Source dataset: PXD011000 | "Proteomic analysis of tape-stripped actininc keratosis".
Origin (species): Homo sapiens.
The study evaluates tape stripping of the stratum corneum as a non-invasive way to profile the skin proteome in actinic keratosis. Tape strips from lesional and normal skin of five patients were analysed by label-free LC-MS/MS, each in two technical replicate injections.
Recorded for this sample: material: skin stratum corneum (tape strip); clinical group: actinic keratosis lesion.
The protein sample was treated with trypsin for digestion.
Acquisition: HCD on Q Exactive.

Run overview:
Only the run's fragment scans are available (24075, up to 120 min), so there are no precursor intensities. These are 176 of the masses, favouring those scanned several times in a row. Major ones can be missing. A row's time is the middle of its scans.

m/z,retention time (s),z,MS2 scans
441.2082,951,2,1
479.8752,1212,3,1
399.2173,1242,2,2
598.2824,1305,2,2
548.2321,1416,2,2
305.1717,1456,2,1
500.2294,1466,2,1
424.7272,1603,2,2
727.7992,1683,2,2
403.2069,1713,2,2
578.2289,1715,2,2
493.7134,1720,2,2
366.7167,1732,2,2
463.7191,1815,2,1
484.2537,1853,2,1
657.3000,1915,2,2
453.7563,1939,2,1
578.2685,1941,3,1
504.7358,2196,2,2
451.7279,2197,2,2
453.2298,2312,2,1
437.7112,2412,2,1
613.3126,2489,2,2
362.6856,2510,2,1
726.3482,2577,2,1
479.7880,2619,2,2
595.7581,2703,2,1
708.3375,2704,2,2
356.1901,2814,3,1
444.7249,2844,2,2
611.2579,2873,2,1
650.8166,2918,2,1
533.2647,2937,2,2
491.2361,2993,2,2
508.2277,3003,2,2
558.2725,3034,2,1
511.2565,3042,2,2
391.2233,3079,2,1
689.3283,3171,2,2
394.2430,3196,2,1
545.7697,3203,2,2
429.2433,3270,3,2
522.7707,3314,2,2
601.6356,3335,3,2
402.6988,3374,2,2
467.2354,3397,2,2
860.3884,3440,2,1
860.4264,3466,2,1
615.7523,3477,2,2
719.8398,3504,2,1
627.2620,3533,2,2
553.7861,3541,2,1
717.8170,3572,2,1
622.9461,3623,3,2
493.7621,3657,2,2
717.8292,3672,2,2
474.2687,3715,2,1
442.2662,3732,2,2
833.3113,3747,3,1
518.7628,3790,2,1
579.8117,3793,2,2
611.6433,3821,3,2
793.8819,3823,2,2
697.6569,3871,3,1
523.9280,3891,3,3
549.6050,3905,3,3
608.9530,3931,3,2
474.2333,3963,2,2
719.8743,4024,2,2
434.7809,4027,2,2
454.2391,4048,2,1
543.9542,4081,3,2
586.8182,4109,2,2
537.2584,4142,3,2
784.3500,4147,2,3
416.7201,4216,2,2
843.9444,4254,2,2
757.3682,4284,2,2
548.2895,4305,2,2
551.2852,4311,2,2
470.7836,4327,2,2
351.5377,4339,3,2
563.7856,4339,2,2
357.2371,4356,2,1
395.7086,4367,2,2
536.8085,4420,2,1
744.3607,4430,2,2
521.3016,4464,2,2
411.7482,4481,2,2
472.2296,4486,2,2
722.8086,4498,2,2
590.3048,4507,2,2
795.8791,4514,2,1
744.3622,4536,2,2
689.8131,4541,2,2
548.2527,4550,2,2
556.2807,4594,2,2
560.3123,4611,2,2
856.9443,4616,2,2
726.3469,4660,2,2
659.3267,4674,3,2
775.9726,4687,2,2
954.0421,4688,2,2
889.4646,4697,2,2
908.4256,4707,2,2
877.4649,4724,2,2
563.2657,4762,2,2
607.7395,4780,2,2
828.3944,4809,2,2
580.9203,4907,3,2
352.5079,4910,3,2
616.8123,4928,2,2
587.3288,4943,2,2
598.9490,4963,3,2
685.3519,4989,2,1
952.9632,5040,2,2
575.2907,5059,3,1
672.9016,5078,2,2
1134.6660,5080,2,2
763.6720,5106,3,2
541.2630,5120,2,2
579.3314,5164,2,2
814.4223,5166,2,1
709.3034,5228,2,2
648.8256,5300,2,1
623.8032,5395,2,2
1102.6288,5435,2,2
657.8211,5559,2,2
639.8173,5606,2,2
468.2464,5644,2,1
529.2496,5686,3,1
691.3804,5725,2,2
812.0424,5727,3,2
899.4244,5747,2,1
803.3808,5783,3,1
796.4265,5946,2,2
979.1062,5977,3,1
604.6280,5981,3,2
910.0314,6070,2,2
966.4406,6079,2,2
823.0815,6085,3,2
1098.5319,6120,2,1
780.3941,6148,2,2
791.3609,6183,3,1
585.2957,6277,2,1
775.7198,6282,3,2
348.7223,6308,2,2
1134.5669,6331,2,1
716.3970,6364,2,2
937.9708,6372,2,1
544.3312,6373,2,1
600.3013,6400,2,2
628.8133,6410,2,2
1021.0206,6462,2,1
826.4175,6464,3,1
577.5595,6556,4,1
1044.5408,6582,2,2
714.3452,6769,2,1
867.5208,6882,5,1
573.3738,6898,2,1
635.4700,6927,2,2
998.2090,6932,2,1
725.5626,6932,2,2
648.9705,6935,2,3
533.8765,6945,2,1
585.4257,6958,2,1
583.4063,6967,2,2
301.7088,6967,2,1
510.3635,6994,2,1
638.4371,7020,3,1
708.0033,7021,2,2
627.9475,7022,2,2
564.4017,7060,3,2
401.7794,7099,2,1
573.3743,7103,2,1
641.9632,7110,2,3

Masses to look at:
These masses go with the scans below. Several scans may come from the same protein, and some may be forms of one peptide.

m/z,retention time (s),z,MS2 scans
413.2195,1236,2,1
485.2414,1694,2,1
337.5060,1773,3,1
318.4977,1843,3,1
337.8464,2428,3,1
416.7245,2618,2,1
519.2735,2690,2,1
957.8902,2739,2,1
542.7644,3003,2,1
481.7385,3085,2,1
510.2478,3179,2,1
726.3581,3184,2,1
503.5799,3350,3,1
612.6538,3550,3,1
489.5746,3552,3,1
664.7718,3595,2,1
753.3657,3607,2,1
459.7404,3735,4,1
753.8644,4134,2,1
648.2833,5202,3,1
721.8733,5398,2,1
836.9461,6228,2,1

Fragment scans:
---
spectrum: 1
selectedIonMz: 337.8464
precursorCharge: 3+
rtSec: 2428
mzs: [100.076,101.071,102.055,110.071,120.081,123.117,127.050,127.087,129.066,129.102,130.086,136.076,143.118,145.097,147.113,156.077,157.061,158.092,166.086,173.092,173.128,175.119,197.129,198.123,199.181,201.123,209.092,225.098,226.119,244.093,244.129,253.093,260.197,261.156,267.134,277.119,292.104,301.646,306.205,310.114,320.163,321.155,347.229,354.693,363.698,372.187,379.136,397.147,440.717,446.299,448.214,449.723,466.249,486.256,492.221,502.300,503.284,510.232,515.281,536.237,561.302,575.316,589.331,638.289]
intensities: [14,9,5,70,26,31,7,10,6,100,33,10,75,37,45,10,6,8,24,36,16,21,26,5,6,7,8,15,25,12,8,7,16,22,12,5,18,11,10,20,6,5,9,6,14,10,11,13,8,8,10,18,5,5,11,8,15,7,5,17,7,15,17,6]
Leading candidate: LGDHSLQNK (near certain, 99%)
Fragment assignments: 147.113: y1 | 261.156: y2 | 502.300: y4 | 589.331: y5 | 363.698: y6++ | 449.723: y8++ | 510.232: b5 | 129.102: y1-H2O | 130.086: y1-NH3 | 244.129: y2-NH3 | 372.187: y3-NH3 | 354.693: y6-H2O++ | 440.717: y8-H2O++ | 492.221: b5-H2O | 143.118: a2 | 310.114: internal GDH | 397.147: internal GDHS | 101.071: imm(Q) | 110.071: imm(H)

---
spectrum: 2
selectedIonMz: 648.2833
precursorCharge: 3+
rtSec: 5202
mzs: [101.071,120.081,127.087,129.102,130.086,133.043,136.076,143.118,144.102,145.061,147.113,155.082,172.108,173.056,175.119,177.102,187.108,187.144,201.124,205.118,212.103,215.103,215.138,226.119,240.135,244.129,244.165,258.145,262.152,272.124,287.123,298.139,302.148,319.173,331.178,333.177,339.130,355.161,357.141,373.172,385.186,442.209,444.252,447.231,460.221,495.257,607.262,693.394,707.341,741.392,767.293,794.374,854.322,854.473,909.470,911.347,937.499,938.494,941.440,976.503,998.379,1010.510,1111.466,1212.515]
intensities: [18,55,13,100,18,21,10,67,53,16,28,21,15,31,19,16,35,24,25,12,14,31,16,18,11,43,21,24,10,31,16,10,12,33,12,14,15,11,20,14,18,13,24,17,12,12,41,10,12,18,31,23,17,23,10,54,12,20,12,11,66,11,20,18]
Leading candidate: DGVTGPGFTLSGSC(+57.02)C(+57.02)QGSR (near certain, 99%)
Fragment assignments: 175.119: y1 | 262.152: y2 | 319.173: y3 | 447.231: y4 | 607.262: y5 | 767.293: y6 | 854.322: y7 | 911.347: y8 | 998.379: y9 | 1111.466: y10 | 1212.515: y11 | 173.056: b2 | 272.124: b3 | 373.172: b4 | 302.148: y3-NH3 | 355.161: b4-H2O | 145.061: a2 | 244.129: a3 | 212.103: internal GPG | 240.135: internal GVT-H2O | 258.145: internal GVT | 101.071: imm(Q) | 120.081: imm(F) | 133.043: imm(C(cam))

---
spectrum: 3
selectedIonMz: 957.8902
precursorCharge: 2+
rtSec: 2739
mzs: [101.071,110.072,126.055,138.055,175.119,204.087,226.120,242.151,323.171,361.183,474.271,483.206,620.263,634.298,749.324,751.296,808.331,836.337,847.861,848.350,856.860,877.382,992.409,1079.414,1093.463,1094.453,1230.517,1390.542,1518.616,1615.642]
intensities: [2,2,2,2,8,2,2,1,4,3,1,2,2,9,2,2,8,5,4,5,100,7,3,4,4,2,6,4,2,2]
Leading candidate: SDPPQC(+57.02)HTDQDC(+57.02)LGER (near certain, 99%)
Fragment assignments: 175.119: y1 | 361.183: y3 | 474.271: y4 | 634.298: y5 | 749.324: y6 | 877.382: y7 | 992.409: y8 | 1093.463: y9 | 1230.517: y10 | 1390.542: y11 | 1518.616: y12 | 808.331: y13++ | 856.860: y14++ | 751.296: y12-NH3++ | 847.861: y14-H2O++ | 848.350: y14-NH3++ | 226.120: internal PQ | 323.171: internal PPQ | 620.263: internal PPQC(+57.02)H | 101.071: imm(Q) | 110.072: imm(H)

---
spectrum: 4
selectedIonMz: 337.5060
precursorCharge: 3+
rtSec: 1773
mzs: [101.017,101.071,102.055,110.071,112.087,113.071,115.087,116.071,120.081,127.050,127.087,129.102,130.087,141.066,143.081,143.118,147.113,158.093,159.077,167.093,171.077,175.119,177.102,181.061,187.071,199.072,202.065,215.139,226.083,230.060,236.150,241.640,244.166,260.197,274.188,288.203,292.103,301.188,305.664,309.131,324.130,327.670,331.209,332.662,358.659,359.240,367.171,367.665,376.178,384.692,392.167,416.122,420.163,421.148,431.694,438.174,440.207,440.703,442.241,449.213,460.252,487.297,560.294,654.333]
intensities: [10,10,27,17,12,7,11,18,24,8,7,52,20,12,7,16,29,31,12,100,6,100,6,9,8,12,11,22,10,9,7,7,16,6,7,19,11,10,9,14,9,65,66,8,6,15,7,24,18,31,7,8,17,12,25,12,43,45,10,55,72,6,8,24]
Leading candidate: IENH(+57.02)EGVR (likely, 75%)
Fragment assignments: 175.119: y1 | 274.188: y2 | 331.209: y3 | 460.252: y4 | 654.333: y5 | 327.670: y5++ | 384.692: y6++ | 449.213: y7++ | 158.093: y1-NH3 | 442.241: y4-H2O | 376.178: y6-NH3++ | 440.207: y7-H2O++ | 440.703: y7-NH3++ | 215.139: a2 | 159.077: internal EG-CO | 187.071: internal EG | 309.131: internal NH(+57.02) | 324.130: internal H(+57.02)E | 420.163: internal ENH(+57.02)-H2O | 438.174: internal ENH(+57.02) | 102.055: imm(E) | 110.071: imm(H) | 112.087: imm(R-NH3)

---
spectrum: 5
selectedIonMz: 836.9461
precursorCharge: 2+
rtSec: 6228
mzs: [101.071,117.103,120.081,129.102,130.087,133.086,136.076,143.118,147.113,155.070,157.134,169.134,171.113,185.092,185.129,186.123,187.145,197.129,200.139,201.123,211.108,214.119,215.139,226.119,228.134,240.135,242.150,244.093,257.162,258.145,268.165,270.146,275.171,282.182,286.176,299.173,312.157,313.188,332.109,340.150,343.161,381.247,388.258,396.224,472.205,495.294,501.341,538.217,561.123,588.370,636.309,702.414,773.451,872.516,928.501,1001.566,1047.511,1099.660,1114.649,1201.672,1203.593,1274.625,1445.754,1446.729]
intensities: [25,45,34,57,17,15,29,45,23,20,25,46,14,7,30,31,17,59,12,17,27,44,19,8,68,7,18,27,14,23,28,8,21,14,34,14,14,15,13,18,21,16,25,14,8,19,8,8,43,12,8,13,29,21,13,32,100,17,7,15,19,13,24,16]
Leading candidate: VQDESLEVANSILQK (near certain, 99%)
Fragment assignments: 147.113: y1 | 275.171: y2 | 388.258: y3 | 501.341: y4 | 588.370: y5 | 702.414: y6 | 773.451: y7 | 872.516: y8 | 1001.566: y9 | 1114.649: y10 | 1201.672: y11 | 1445.754: y13 | 228.134: b2 | 343.161: b3 | 472.205: b4 | 129.102: y1-H2O | 130.087: y1-NH3 | 257.162: y2-H2O | 258.145: y2-NH3 | 211.108: b2-NH3 | 200.139: a2 | 332.109: internal DES | 101.071: imm(Q)

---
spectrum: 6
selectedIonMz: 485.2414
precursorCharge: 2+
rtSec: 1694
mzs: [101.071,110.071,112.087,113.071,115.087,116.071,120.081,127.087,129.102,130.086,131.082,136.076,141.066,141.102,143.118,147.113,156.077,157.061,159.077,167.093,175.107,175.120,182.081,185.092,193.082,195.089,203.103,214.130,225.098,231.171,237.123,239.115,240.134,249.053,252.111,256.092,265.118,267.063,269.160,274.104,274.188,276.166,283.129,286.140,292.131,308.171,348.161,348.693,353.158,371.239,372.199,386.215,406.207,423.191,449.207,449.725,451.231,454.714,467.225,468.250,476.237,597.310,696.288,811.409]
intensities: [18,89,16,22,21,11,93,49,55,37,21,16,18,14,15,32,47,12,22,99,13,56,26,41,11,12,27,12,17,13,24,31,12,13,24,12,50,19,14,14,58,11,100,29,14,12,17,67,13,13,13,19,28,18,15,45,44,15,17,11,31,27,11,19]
Leading candidate: ASDVH(+57.02)EVR (toss-up, 60%); ASDVHE(+57.02)VR (long shot, 15%)
The doubt is over which residue is modified.
Fragment assignments (top candidate): 175.120: y1 | 274.188: y2 | 597.310: y4 | 348.693: y5++ | 811.409: y6 | 406.207: y6++ | 449.725: y7++ | 159.077: b2 | 274.104: b3 | 696.288: b6 | 141.066: b2-H2O | 256.092: b3-H2O | 131.082: a2 | 476.237: p-H2O++ | 110.071: imm(H) | 112.087: imm(R-NH3)

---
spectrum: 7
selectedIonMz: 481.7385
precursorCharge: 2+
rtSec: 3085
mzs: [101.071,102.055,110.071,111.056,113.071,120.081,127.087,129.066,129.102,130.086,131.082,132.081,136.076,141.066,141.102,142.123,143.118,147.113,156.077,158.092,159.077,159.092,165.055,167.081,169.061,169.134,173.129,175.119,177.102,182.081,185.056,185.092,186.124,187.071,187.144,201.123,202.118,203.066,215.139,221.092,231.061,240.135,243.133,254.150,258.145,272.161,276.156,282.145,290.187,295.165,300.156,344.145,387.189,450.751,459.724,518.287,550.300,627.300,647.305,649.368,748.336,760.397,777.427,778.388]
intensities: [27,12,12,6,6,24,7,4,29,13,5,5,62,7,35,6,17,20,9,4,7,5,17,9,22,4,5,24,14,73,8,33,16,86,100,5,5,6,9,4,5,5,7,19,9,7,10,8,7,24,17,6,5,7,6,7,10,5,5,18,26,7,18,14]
Leading candidate: TIDDLEEK (very likely, 95%)
Fragment assignments: 147.113: y1 | 276.156: y2 | 518.287: y4 | 748.336: y6 | 215.139: b2 | 129.102: y1-H2O | 130.086: y1-NH3 | 258.145: y2-H2O | 387.189: y3-H2O | 187.144: a2 | 102.055: imm(E)

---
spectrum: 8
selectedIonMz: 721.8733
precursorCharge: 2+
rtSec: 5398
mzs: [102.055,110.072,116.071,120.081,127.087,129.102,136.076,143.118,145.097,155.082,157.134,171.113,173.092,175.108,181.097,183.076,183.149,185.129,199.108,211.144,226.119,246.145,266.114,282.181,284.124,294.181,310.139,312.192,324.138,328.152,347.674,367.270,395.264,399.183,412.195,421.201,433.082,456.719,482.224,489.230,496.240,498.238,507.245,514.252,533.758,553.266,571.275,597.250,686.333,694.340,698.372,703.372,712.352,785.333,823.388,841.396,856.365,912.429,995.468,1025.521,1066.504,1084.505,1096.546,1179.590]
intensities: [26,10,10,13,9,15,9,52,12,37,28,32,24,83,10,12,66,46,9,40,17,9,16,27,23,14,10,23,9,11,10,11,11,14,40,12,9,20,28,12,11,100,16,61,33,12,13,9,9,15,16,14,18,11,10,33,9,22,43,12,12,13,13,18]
Leading candidate: LAPITSDPTEATAVG (near certain, 99%)
Fragment assignments: 175.108: y2 | 246.145: y3 | 185.129: b2 | 282.181: b3 | 395.264: b4 | 698.372: b7 | 1025.521: b10 | 1096.546: b11 | 1179.590: b12-H2O | 157.134: a2 | 367.270: a4 | 102.055: imm(E)

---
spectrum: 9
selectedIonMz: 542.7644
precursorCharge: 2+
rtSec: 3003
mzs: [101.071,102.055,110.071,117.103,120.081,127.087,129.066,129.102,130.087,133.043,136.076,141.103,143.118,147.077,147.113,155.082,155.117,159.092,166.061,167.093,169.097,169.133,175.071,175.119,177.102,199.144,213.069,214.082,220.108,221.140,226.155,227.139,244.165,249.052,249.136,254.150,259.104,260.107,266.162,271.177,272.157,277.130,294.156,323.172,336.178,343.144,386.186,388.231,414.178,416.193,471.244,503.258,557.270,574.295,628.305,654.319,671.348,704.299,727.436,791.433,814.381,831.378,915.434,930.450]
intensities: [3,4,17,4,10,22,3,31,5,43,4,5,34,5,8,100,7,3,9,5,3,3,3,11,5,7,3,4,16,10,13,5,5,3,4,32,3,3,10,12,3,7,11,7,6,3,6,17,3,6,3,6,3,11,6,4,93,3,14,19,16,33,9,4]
Leading candidate: (+26.02)-AGVC(+57.02)PADNVR (very likely, 85%)
Fragment assignments: 175.119: y1 | 388.231: y3 | 503.258: y4 | 574.295: y5 | 671.348: y6 | 336.178: y6++ | 831.378: y7 | 416.193: y7++ | 930.450: y8 | 155.082: b2 | 254.150: b3 | 414.178: b4 | 557.270: y5-NH3 | 654.319: y6-NH3 | 127.087: a2 | 226.155: a3 | 386.186: a4 | 141.103: internal PA-CO | 169.097: internal PA | 260.107: internal VC(+57.02) | 133.043: imm(C(cam))

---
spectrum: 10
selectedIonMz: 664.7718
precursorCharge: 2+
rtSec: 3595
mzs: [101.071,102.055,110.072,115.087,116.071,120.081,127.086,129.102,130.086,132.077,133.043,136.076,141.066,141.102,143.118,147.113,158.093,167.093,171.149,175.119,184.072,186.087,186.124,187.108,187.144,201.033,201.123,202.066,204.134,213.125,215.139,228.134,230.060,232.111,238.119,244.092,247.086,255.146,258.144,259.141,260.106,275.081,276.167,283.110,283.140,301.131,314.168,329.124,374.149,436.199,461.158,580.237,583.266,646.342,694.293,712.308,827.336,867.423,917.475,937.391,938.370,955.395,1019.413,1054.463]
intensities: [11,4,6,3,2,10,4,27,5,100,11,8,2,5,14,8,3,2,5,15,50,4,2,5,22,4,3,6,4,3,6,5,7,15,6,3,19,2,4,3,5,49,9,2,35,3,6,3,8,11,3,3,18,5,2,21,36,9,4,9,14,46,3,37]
Leading candidate: (+57.02)-GC(+57.02)VQDEFC(+57.02)TR (very likely, 85%)
Fragment assignments: 175.119: y1 | 276.167: y2 | 436.199: y3 | 583.266: y4 | 712.308: y5 | 827.336: y6 | 955.395: y7 | 1054.463: y8 | 275.081: b2 | 374.149: b3 | 158.093: y1-NH3 | 259.141: y2-NH3 | 694.293: y5-H2O | 937.391: y7-H2O | 938.370: y7-NH3 | 247.086: a2 | 228.134: internal VQ | 232.111: internal C(+57.02)V-CO | 244.092: internal QD | 260.106: internal C(+57.02)V | 101.071: imm(Q) | 102.055: imm(E) | 120.081: imm(F) | 133.043: imm(C(cam))

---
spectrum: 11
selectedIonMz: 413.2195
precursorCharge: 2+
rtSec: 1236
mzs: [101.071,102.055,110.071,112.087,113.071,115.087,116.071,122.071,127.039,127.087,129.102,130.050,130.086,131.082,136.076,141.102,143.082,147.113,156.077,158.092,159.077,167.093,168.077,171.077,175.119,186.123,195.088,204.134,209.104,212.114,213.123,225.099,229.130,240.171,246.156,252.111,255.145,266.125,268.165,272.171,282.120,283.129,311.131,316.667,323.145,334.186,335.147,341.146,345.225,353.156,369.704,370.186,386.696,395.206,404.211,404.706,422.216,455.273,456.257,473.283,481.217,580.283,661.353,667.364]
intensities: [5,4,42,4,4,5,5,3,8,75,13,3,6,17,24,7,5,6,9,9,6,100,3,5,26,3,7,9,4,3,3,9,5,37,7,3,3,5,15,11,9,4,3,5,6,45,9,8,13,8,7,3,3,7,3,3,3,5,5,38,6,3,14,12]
Leading candidate: SAH(+57.02)QVAR (very likely, 90%)
Fragment assignments: 175.119: y1 | 246.156: y2 | 345.225: y3 | 473.283: y4 | 667.364: y5 | 334.186: y5++ | 369.704: y6++ | 159.077: b2 | 353.156: b3 | 481.217: b4 | 580.283: b5 | 158.092: y1-NH3 | 229.130: y2-NH3 | 455.273: y4-H2O | 456.257: y4-NH3 | 335.147: b3-H2O | 131.082: a2 | 404.211: p-H2O++ | 404.706: p-NH3++ | 422.216: internal H(+57.02)QV | 101.071: imm(Q) | 110.071: imm(H) | 112.087: imm(R-NH3)

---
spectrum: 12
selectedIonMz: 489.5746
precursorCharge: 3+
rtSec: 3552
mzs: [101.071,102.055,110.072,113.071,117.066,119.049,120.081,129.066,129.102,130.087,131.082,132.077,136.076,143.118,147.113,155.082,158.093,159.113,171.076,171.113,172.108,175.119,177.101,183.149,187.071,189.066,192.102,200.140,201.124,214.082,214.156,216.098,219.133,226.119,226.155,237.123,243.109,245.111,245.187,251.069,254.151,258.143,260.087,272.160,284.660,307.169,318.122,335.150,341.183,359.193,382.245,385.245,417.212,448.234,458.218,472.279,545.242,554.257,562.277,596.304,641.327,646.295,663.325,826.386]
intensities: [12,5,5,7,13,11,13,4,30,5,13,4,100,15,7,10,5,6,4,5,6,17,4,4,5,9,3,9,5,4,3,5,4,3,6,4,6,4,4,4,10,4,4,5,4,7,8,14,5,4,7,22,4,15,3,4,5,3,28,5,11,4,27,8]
Leading candidate: (+57.02)-SDKPGVYTNIC(+57.02)R (likely, 70%)
Fragment assignments: 175.119: y1 | 335.150: y2 | 448.234: y3 | 562.277: y4 | 663.325: y5 | 826.386: y6 | 260.087: b2 | 641.327: b6 | 158.093: y1-NH3 | 318.122: y2-NH3 | 646.295: y5-NH3 | 117.066: a1 | 155.082: internal PG | 216.098: internal TN | 226.155: internal KP | 254.151: internal PGV | 341.183: internal DKP | 382.245: internal KPGV | 417.212: internal PGVY | 136.076: imm(Y)

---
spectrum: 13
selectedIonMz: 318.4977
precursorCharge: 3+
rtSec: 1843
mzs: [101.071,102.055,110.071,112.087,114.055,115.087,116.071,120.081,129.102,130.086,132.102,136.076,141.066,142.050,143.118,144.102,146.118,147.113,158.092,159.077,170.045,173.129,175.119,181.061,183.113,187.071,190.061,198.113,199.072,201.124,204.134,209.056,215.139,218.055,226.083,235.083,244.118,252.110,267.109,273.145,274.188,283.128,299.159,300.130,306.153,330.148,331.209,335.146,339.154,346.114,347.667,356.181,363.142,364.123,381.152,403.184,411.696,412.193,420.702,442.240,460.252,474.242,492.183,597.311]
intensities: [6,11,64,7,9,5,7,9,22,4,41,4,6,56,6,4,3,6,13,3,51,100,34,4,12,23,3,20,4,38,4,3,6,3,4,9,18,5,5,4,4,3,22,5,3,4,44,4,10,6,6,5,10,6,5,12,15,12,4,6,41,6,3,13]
Leading candidate: IENHEGVR (near certain, 99%)
Fragment assignments: 175.119: y1 | 274.188: y2 | 331.209: y3 | 460.252: y4 | 597.311: y5 | 299.159: y5++ | 356.181: y6++ | 420.702: y7++ | 158.092: y1-NH3 | 442.240: y4-H2O | 347.667: y6-NH3++ | 411.696: y7-H2O++ | 412.193: y7-NH3++ | 215.139: a2 | 363.142: internal ENH-H2O | 381.152: internal ENH | 102.055: imm(E) | 110.071: imm(H) | 112.087: imm(R-NH3)

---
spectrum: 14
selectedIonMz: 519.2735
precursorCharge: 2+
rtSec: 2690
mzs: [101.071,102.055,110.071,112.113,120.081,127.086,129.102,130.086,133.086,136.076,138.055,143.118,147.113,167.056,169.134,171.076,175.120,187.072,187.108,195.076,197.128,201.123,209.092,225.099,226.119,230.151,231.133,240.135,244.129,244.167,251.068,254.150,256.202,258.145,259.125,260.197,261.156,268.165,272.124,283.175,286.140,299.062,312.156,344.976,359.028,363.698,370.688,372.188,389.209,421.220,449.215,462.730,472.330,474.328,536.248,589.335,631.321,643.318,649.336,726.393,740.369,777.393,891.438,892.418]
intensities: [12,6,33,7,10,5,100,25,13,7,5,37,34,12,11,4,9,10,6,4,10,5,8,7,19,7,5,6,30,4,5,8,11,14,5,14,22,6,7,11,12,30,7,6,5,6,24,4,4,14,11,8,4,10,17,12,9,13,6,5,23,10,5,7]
Against scan 1, the neutral mass is about 26.02 Da heavier. The peaks in common include that scan's y1, y2, y5 and y6++. Shifted by that mass: scan 1's b5 to 536.248.
Leading candidate: (+26.02)-LGDHSLQNK (likely, 75%)
Fragment assignments: 147.113: y1 | 261.156: y2 | 389.209: y3 | 589.335: y5 | 726.393: y6 | 363.698: y6++ | 421.220: y7++ | 197.128: b2 | 312.156: b3 | 449.215: b4 | 536.248: b5 | 649.336: b6 | 777.393: b7 | 891.438: b8 | 129.102: y1-H2O | 130.086: y1-NH3 | 244.129: y2-NH3 | 372.188: y3-NH3 | 631.321: b6-H2O | 112.113: a1 | 169.134: a2 | 101.071: imm(Q) | 110.071: imm(H)

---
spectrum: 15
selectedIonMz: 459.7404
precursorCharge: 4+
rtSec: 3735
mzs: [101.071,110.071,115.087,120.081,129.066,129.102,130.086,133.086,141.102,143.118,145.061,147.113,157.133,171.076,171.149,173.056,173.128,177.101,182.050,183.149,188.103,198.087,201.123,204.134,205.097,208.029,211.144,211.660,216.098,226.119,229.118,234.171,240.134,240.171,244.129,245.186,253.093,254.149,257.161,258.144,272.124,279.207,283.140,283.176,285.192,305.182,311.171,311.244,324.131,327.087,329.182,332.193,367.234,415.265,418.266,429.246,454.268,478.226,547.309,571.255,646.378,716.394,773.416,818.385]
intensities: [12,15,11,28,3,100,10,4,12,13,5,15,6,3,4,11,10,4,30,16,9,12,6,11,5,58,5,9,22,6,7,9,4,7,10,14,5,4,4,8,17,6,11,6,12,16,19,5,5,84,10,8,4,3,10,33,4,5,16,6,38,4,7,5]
Leading candidate: (+57.02)-VKPISLADHC(+57.02)TQPGQK (long shot, 35%)
Fragment assignments: 147.113: y1 | 332.193: y3 | 429.246: y4 | 818.385: y7 | 478.226: y8++ | 571.255: y10++ | 285.192: b2 | 130.086: y1-NH3 | 257.161: y2-H2O | 258.144: y2-NH3 | 129.102: a1 | 283.140: internal QPG | 324.131: internal ADH | 101.071: imm(Q) | 110.071: imm(H)

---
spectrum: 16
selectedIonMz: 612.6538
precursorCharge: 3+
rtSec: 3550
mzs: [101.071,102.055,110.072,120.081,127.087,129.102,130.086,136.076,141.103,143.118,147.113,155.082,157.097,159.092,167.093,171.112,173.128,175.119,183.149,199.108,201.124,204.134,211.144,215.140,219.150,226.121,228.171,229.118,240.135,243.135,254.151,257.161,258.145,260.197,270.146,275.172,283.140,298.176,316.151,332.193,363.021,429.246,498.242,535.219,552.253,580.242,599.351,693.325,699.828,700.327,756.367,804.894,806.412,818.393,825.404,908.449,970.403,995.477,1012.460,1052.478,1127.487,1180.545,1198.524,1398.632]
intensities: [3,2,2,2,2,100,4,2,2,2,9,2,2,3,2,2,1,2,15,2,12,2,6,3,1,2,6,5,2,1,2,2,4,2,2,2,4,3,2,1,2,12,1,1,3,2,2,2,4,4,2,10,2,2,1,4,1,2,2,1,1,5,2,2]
Leading candidate: VKPISLADH(+57.02)C(+57.02)TQPGQK (likely, 75%)
Fragment assignments: 147.113: y1 | 275.172: y2 | 332.193: y3 | 429.246: y4 | 1012.460: y8 | 1127.487: y9 | 1198.524: y10 | 1398.632: y12 | 699.828: y12++ | 756.367: y13++ | 804.894: y14++ | 228.171: b2 | 129.102: y1-H2O | 130.086: y1-NH3 | 257.161: y2-H2O | 258.145: y2-NH3 | 211.144: b2-NH3 | 283.140: internal QPG | 298.176: internal PIS | 101.071: imm(Q) | 110.072: imm(H) | 700.327: y12++ M+1

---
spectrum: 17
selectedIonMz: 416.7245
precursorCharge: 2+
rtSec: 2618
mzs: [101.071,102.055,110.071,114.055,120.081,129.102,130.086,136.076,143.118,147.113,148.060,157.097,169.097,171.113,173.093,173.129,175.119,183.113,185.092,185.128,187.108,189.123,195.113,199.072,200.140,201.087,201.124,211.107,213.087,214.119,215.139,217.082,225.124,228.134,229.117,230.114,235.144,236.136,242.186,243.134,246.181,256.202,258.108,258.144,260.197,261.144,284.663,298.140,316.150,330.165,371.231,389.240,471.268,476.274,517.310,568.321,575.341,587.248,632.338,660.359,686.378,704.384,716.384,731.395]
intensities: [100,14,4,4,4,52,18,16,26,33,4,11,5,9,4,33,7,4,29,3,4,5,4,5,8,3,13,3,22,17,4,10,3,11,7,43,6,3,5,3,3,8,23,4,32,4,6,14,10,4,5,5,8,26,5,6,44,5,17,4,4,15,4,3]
Leading candidate: (+57.02)-AEVSELK (very likely, 85%)
Fragment assignments: 147.113: y1 | 260.197: y2 | 389.240: y3 | 476.274: y4 | 575.341: y5 | 704.384: y6 | 258.108: b2 | 129.102: y1-H2O | 130.086: y1-NH3 | 242.186: y2-H2O | 371.231: y3-H2O | 686.378: y6-H2O | 101.071: a1 | 230.114: a2 | 169.097: internal VS-H2O | 187.108: internal VS | 199.072: internal SE-H2O | 201.124: internal EV-CO | 211.107: internal EV-H2O | 215.139: internal EL-CO | 217.082: internal SE | 225.124: internal EL-H2O | 229.117: internal EV | 243.134: internal EL | 298.140: internal EVS-H2O | 316.150: internal EVS | 330.165: internal SEL | 102.055: imm(E)

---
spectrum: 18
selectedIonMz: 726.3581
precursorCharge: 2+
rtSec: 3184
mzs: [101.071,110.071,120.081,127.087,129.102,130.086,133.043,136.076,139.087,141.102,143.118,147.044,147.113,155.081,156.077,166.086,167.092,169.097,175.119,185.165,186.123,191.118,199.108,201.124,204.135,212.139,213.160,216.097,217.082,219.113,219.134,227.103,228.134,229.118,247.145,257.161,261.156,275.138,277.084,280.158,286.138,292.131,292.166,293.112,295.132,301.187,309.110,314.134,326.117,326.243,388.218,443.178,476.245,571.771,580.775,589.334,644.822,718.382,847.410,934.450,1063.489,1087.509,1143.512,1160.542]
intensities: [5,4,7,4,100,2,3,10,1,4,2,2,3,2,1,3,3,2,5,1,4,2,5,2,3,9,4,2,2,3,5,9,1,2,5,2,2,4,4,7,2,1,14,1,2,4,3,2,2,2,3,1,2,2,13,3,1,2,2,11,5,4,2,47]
Leading candidate: YKPESEELTAER (near certain, 99%)
Fragment assignments: 175.119: y1 | 476.245: y4 | 589.334: y5 | 847.410: y7 | 934.450: y8 | 1063.489: y9 | 1160.542: y10 | 580.775: y10++ | 644.822: y11++ | 292.166: b2 | 1143.512: y10-NH3 | 571.771: y10-H2O++ | 275.138: b2-NH3 | 314.134: internal PES | 443.178: internal PESE | 136.076: imm(Y)

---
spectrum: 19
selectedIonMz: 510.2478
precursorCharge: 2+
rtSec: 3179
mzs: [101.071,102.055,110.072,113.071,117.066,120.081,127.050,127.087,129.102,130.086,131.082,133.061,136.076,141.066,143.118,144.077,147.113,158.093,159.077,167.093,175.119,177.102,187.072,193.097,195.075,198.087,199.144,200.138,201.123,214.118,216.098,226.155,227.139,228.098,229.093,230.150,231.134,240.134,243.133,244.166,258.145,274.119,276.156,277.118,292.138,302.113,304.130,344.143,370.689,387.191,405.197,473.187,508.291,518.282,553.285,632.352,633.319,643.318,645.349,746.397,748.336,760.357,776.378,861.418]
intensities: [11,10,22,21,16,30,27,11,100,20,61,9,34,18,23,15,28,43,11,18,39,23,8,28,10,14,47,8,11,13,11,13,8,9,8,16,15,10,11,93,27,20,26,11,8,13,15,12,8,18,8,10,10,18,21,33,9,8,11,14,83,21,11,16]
Against scan 7, the neutral mass is about 57.02 Da heavier. Recurring here: scan 7's y1, y2, y4 and y6.
Leading candidate: (+57.02)-TIDDLEEK (very likely, 90%)
Fragment assignments: 147.113: y1 | 276.156: y2 | 405.197: y3 | 518.282: y4 | 748.336: y6 | 861.418: y7 | 159.077: b1 | 387.191: b3 | 129.102: y1-H2O | 130.086: y1-NH3 | 258.145: y2-H2O | 131.082: a1 | 244.166: a2 | 344.143: internal IDD | 473.187: internal DDLE | 102.055: imm(E)

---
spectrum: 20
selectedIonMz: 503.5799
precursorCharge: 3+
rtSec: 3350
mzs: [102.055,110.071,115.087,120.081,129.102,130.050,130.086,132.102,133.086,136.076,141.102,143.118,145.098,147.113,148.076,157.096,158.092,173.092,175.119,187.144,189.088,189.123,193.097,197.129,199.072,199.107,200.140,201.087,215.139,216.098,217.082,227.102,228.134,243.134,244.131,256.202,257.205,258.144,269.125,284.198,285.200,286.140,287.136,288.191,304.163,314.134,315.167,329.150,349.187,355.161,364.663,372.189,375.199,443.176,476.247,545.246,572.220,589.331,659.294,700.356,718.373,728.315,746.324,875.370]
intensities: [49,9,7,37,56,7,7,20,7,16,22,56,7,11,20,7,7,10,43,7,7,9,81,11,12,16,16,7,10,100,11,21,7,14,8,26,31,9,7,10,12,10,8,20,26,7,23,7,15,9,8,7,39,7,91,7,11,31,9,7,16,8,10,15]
Relative to scan 18, this peptide measures about 57.02 Da heavier. Shared peaks include scan 18's y1, y4 and y5. Moved by the same mass: that scan's b2 to 349.187.
Leading candidate: (+57.02)-YKPESEELTAER (likely, 70%)
Fragment assignments: 175.119: y1 | 304.163: y2 | 375.199: y3 | 476.247: y4 | 589.331: y5 | 718.373: y6 | 349.187: b2 | 158.092: y1-NH3 | 287.136: y2-NH3 | 700.356: y6-H2O | 659.294: b11-NH3++ | 193.097: a1 | 314.134: internal PES | 443.176: internal PESE | 572.220: internal PESEE | 102.055: imm(E) | 136.076: imm(Y)

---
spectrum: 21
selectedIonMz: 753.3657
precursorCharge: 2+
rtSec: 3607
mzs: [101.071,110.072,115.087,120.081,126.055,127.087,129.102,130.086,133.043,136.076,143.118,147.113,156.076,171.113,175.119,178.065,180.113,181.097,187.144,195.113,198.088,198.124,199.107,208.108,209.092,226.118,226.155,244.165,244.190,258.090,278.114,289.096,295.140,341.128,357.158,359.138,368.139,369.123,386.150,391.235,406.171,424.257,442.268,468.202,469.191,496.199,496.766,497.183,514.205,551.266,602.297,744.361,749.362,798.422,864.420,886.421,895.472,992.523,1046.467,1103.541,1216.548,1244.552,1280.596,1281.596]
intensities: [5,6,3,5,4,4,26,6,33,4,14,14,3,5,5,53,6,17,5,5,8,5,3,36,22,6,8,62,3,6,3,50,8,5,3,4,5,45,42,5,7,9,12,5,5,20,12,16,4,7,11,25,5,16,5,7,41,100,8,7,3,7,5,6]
Leading candidate: QPC(+57.02)QPPPVC(+57.02)PTPK (near certain, 99%)
Fragment assignments: 147.113: y1 | 244.165: y2 | 442.268: y4 | 602.297: y5 | 798.422: y7 | 895.472: y8 | 992.523: y9 | 496.766: y9++ | 226.118: b2 | 386.150: b3 | 514.205: b4 | 129.102: y1-H2O | 130.086: y1-NH3 | 226.155: y2-H2O | 424.257: y4-H2O | 208.108: b2-H2O | 209.092: b2-NH3 | 368.139: b3-H2O | 369.123: b3-NH3 | 496.199: b4-H2O | 497.183: b4-NH3 | 886.421: b8-H2O | 1244.552: b11-H2O | 101.071: a1 | 198.124: a2 | 744.361: p-H2O++ | 171.113: internal PT-CO | 181.097: internal PT-H2O | 195.113: internal PP | 199.107: internal PT | 258.090: internal PC(+57.02) | 289.096: internal C(+57.02)Q | 341.128: internal C(+57.02)PT-H2O | 357.158: internal PVC(+57.02) | 359.138: internal C(+57.02)PT | 391.235: internal PPPV | 551.266: internal PPPVC(+57.02) | 133.043: imm(C(cam))

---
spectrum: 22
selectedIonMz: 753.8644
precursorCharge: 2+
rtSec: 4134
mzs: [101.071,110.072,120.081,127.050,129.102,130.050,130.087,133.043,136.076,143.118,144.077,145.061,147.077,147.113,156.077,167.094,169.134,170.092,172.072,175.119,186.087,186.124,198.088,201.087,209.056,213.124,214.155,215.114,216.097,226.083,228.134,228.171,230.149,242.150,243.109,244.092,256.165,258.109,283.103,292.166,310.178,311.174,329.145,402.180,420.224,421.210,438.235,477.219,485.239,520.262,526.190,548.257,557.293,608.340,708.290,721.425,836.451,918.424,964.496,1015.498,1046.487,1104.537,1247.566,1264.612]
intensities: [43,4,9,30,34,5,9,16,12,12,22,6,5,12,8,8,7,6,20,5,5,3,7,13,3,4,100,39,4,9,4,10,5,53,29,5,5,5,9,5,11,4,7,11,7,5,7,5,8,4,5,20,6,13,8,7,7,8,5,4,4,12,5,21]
Leading candidate: (+57.02)-NAGNEQDLGIQYK (toss-up, 60%)
Fragment assignments: 147.113: y1 | 310.178: y2 | 438.235: y3 | 608.340: y5 | 721.425: y6 | 836.451: y7 | 1264.612: y11 | 172.072: b1 | 243.109: b2 | 129.102: y1-H2O | 130.087: y1-NH3 | 292.166: y2-H2O | 420.224: y3-H2O | 421.210: y3-NH3 | 226.083: b2-NH3 | 283.103: b3-NH3 | 526.190: b5-NH3 | 144.077: a1 | 215.114: a2 | 101.071: imm(Q) | 136.076: imm(Y)

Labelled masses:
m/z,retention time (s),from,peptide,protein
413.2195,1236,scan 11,SAH(+57.02)QVAR,PKM
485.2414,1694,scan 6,ASDVH(+57.02)EVR (uncertain),"PKM, if the peptide is right"
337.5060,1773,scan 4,IENH(+57.02)EGVR (uncertain),"PKM, if the peptide is right"
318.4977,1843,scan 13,IENHEGVR,PKM
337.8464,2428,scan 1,LGDHSLQNK,KLK8
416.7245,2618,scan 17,(+57.02)-AEVSELK,TPM4 (or a close relative)
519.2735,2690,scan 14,(+26.02)-LGDHSLQNK (uncertain),"KLK8, if the peptide is right"
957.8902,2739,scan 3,SDPPQC(+57.02)HTDQDC(+57.02)LGER,WFDC12
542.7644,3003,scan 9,(+26.02)-AGVC(+57.02)PADNVR,WFDC12
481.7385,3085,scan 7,TIDDLEEK,TPM4
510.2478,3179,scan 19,(+57.02)-TIDDLEEK,TPM4
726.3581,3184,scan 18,YKPESEELTAER,P4HB
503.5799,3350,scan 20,(+57.02)-YKPESEELTAER (uncertain),"P4HB, if the peptide is right"
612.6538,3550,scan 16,VKPISLADH(+57.02)C(+57.02)TQPGQK (uncertain),"KLK8, if the peptide is right"
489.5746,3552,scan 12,(+57.02)-SDKPGVYTNIC(+57.02)R (uncertain),"KLK8, if the peptide is right"
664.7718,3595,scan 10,(+57.02)-GC(+57.02)VQDEFC(+57.02)TR,LYPD3
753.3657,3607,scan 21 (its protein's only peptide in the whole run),QPC(+57.02)QPPPVC(+57.02)PTPK,SPRR2E (or a close relative) (rests on one peptide)
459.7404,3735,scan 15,(+57.02)-VKPISLADHC(+57.02)TQPGQK (only a guess),"KLK8, if the peptide is right"
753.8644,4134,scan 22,(+57.02)-NAGNEQDLGIQYK (uncertain),"CTNNA1, if the peptide is right"
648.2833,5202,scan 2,DGVTGPGFTLSGSC(+57.02)C(+57.02)QGSR,LYPD3
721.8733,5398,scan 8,LAPITSDPTEATAVG,PKM
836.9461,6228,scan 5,VQDESLEVANSILQK,NT5C3A (or a close relative)

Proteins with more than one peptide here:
- Scans 2 and 10: 2 peptides of Ly6/PLAUR domain-containing protein 3 (LYPD3, O95274). These scans cover residues 192-220 of its 346 residues.
- Scans 3 and 9: 2 peptides of WAP four-disulfide core domain protein 12 (WFDC12, Q8WWY7). These scans cover residues 31-40 and 44-59 of its 111 residues.
- Scans 7, 17 and 19: 2 peptides of Tropomyosin alpha-4 chain (TPM4, P67936). These scans cover residues 147-153 and 216-223 of its 248 residues. 1 of the peptides could also come from a close relative.
- Scans 8, 11 and 13: 3 peptides of Pyruvate kinase PKM (PKM, P14618). These scans cover residues 271-278, 401-415 and 437-443 of its 531 residues. Scans 4 and 6 may belong here too.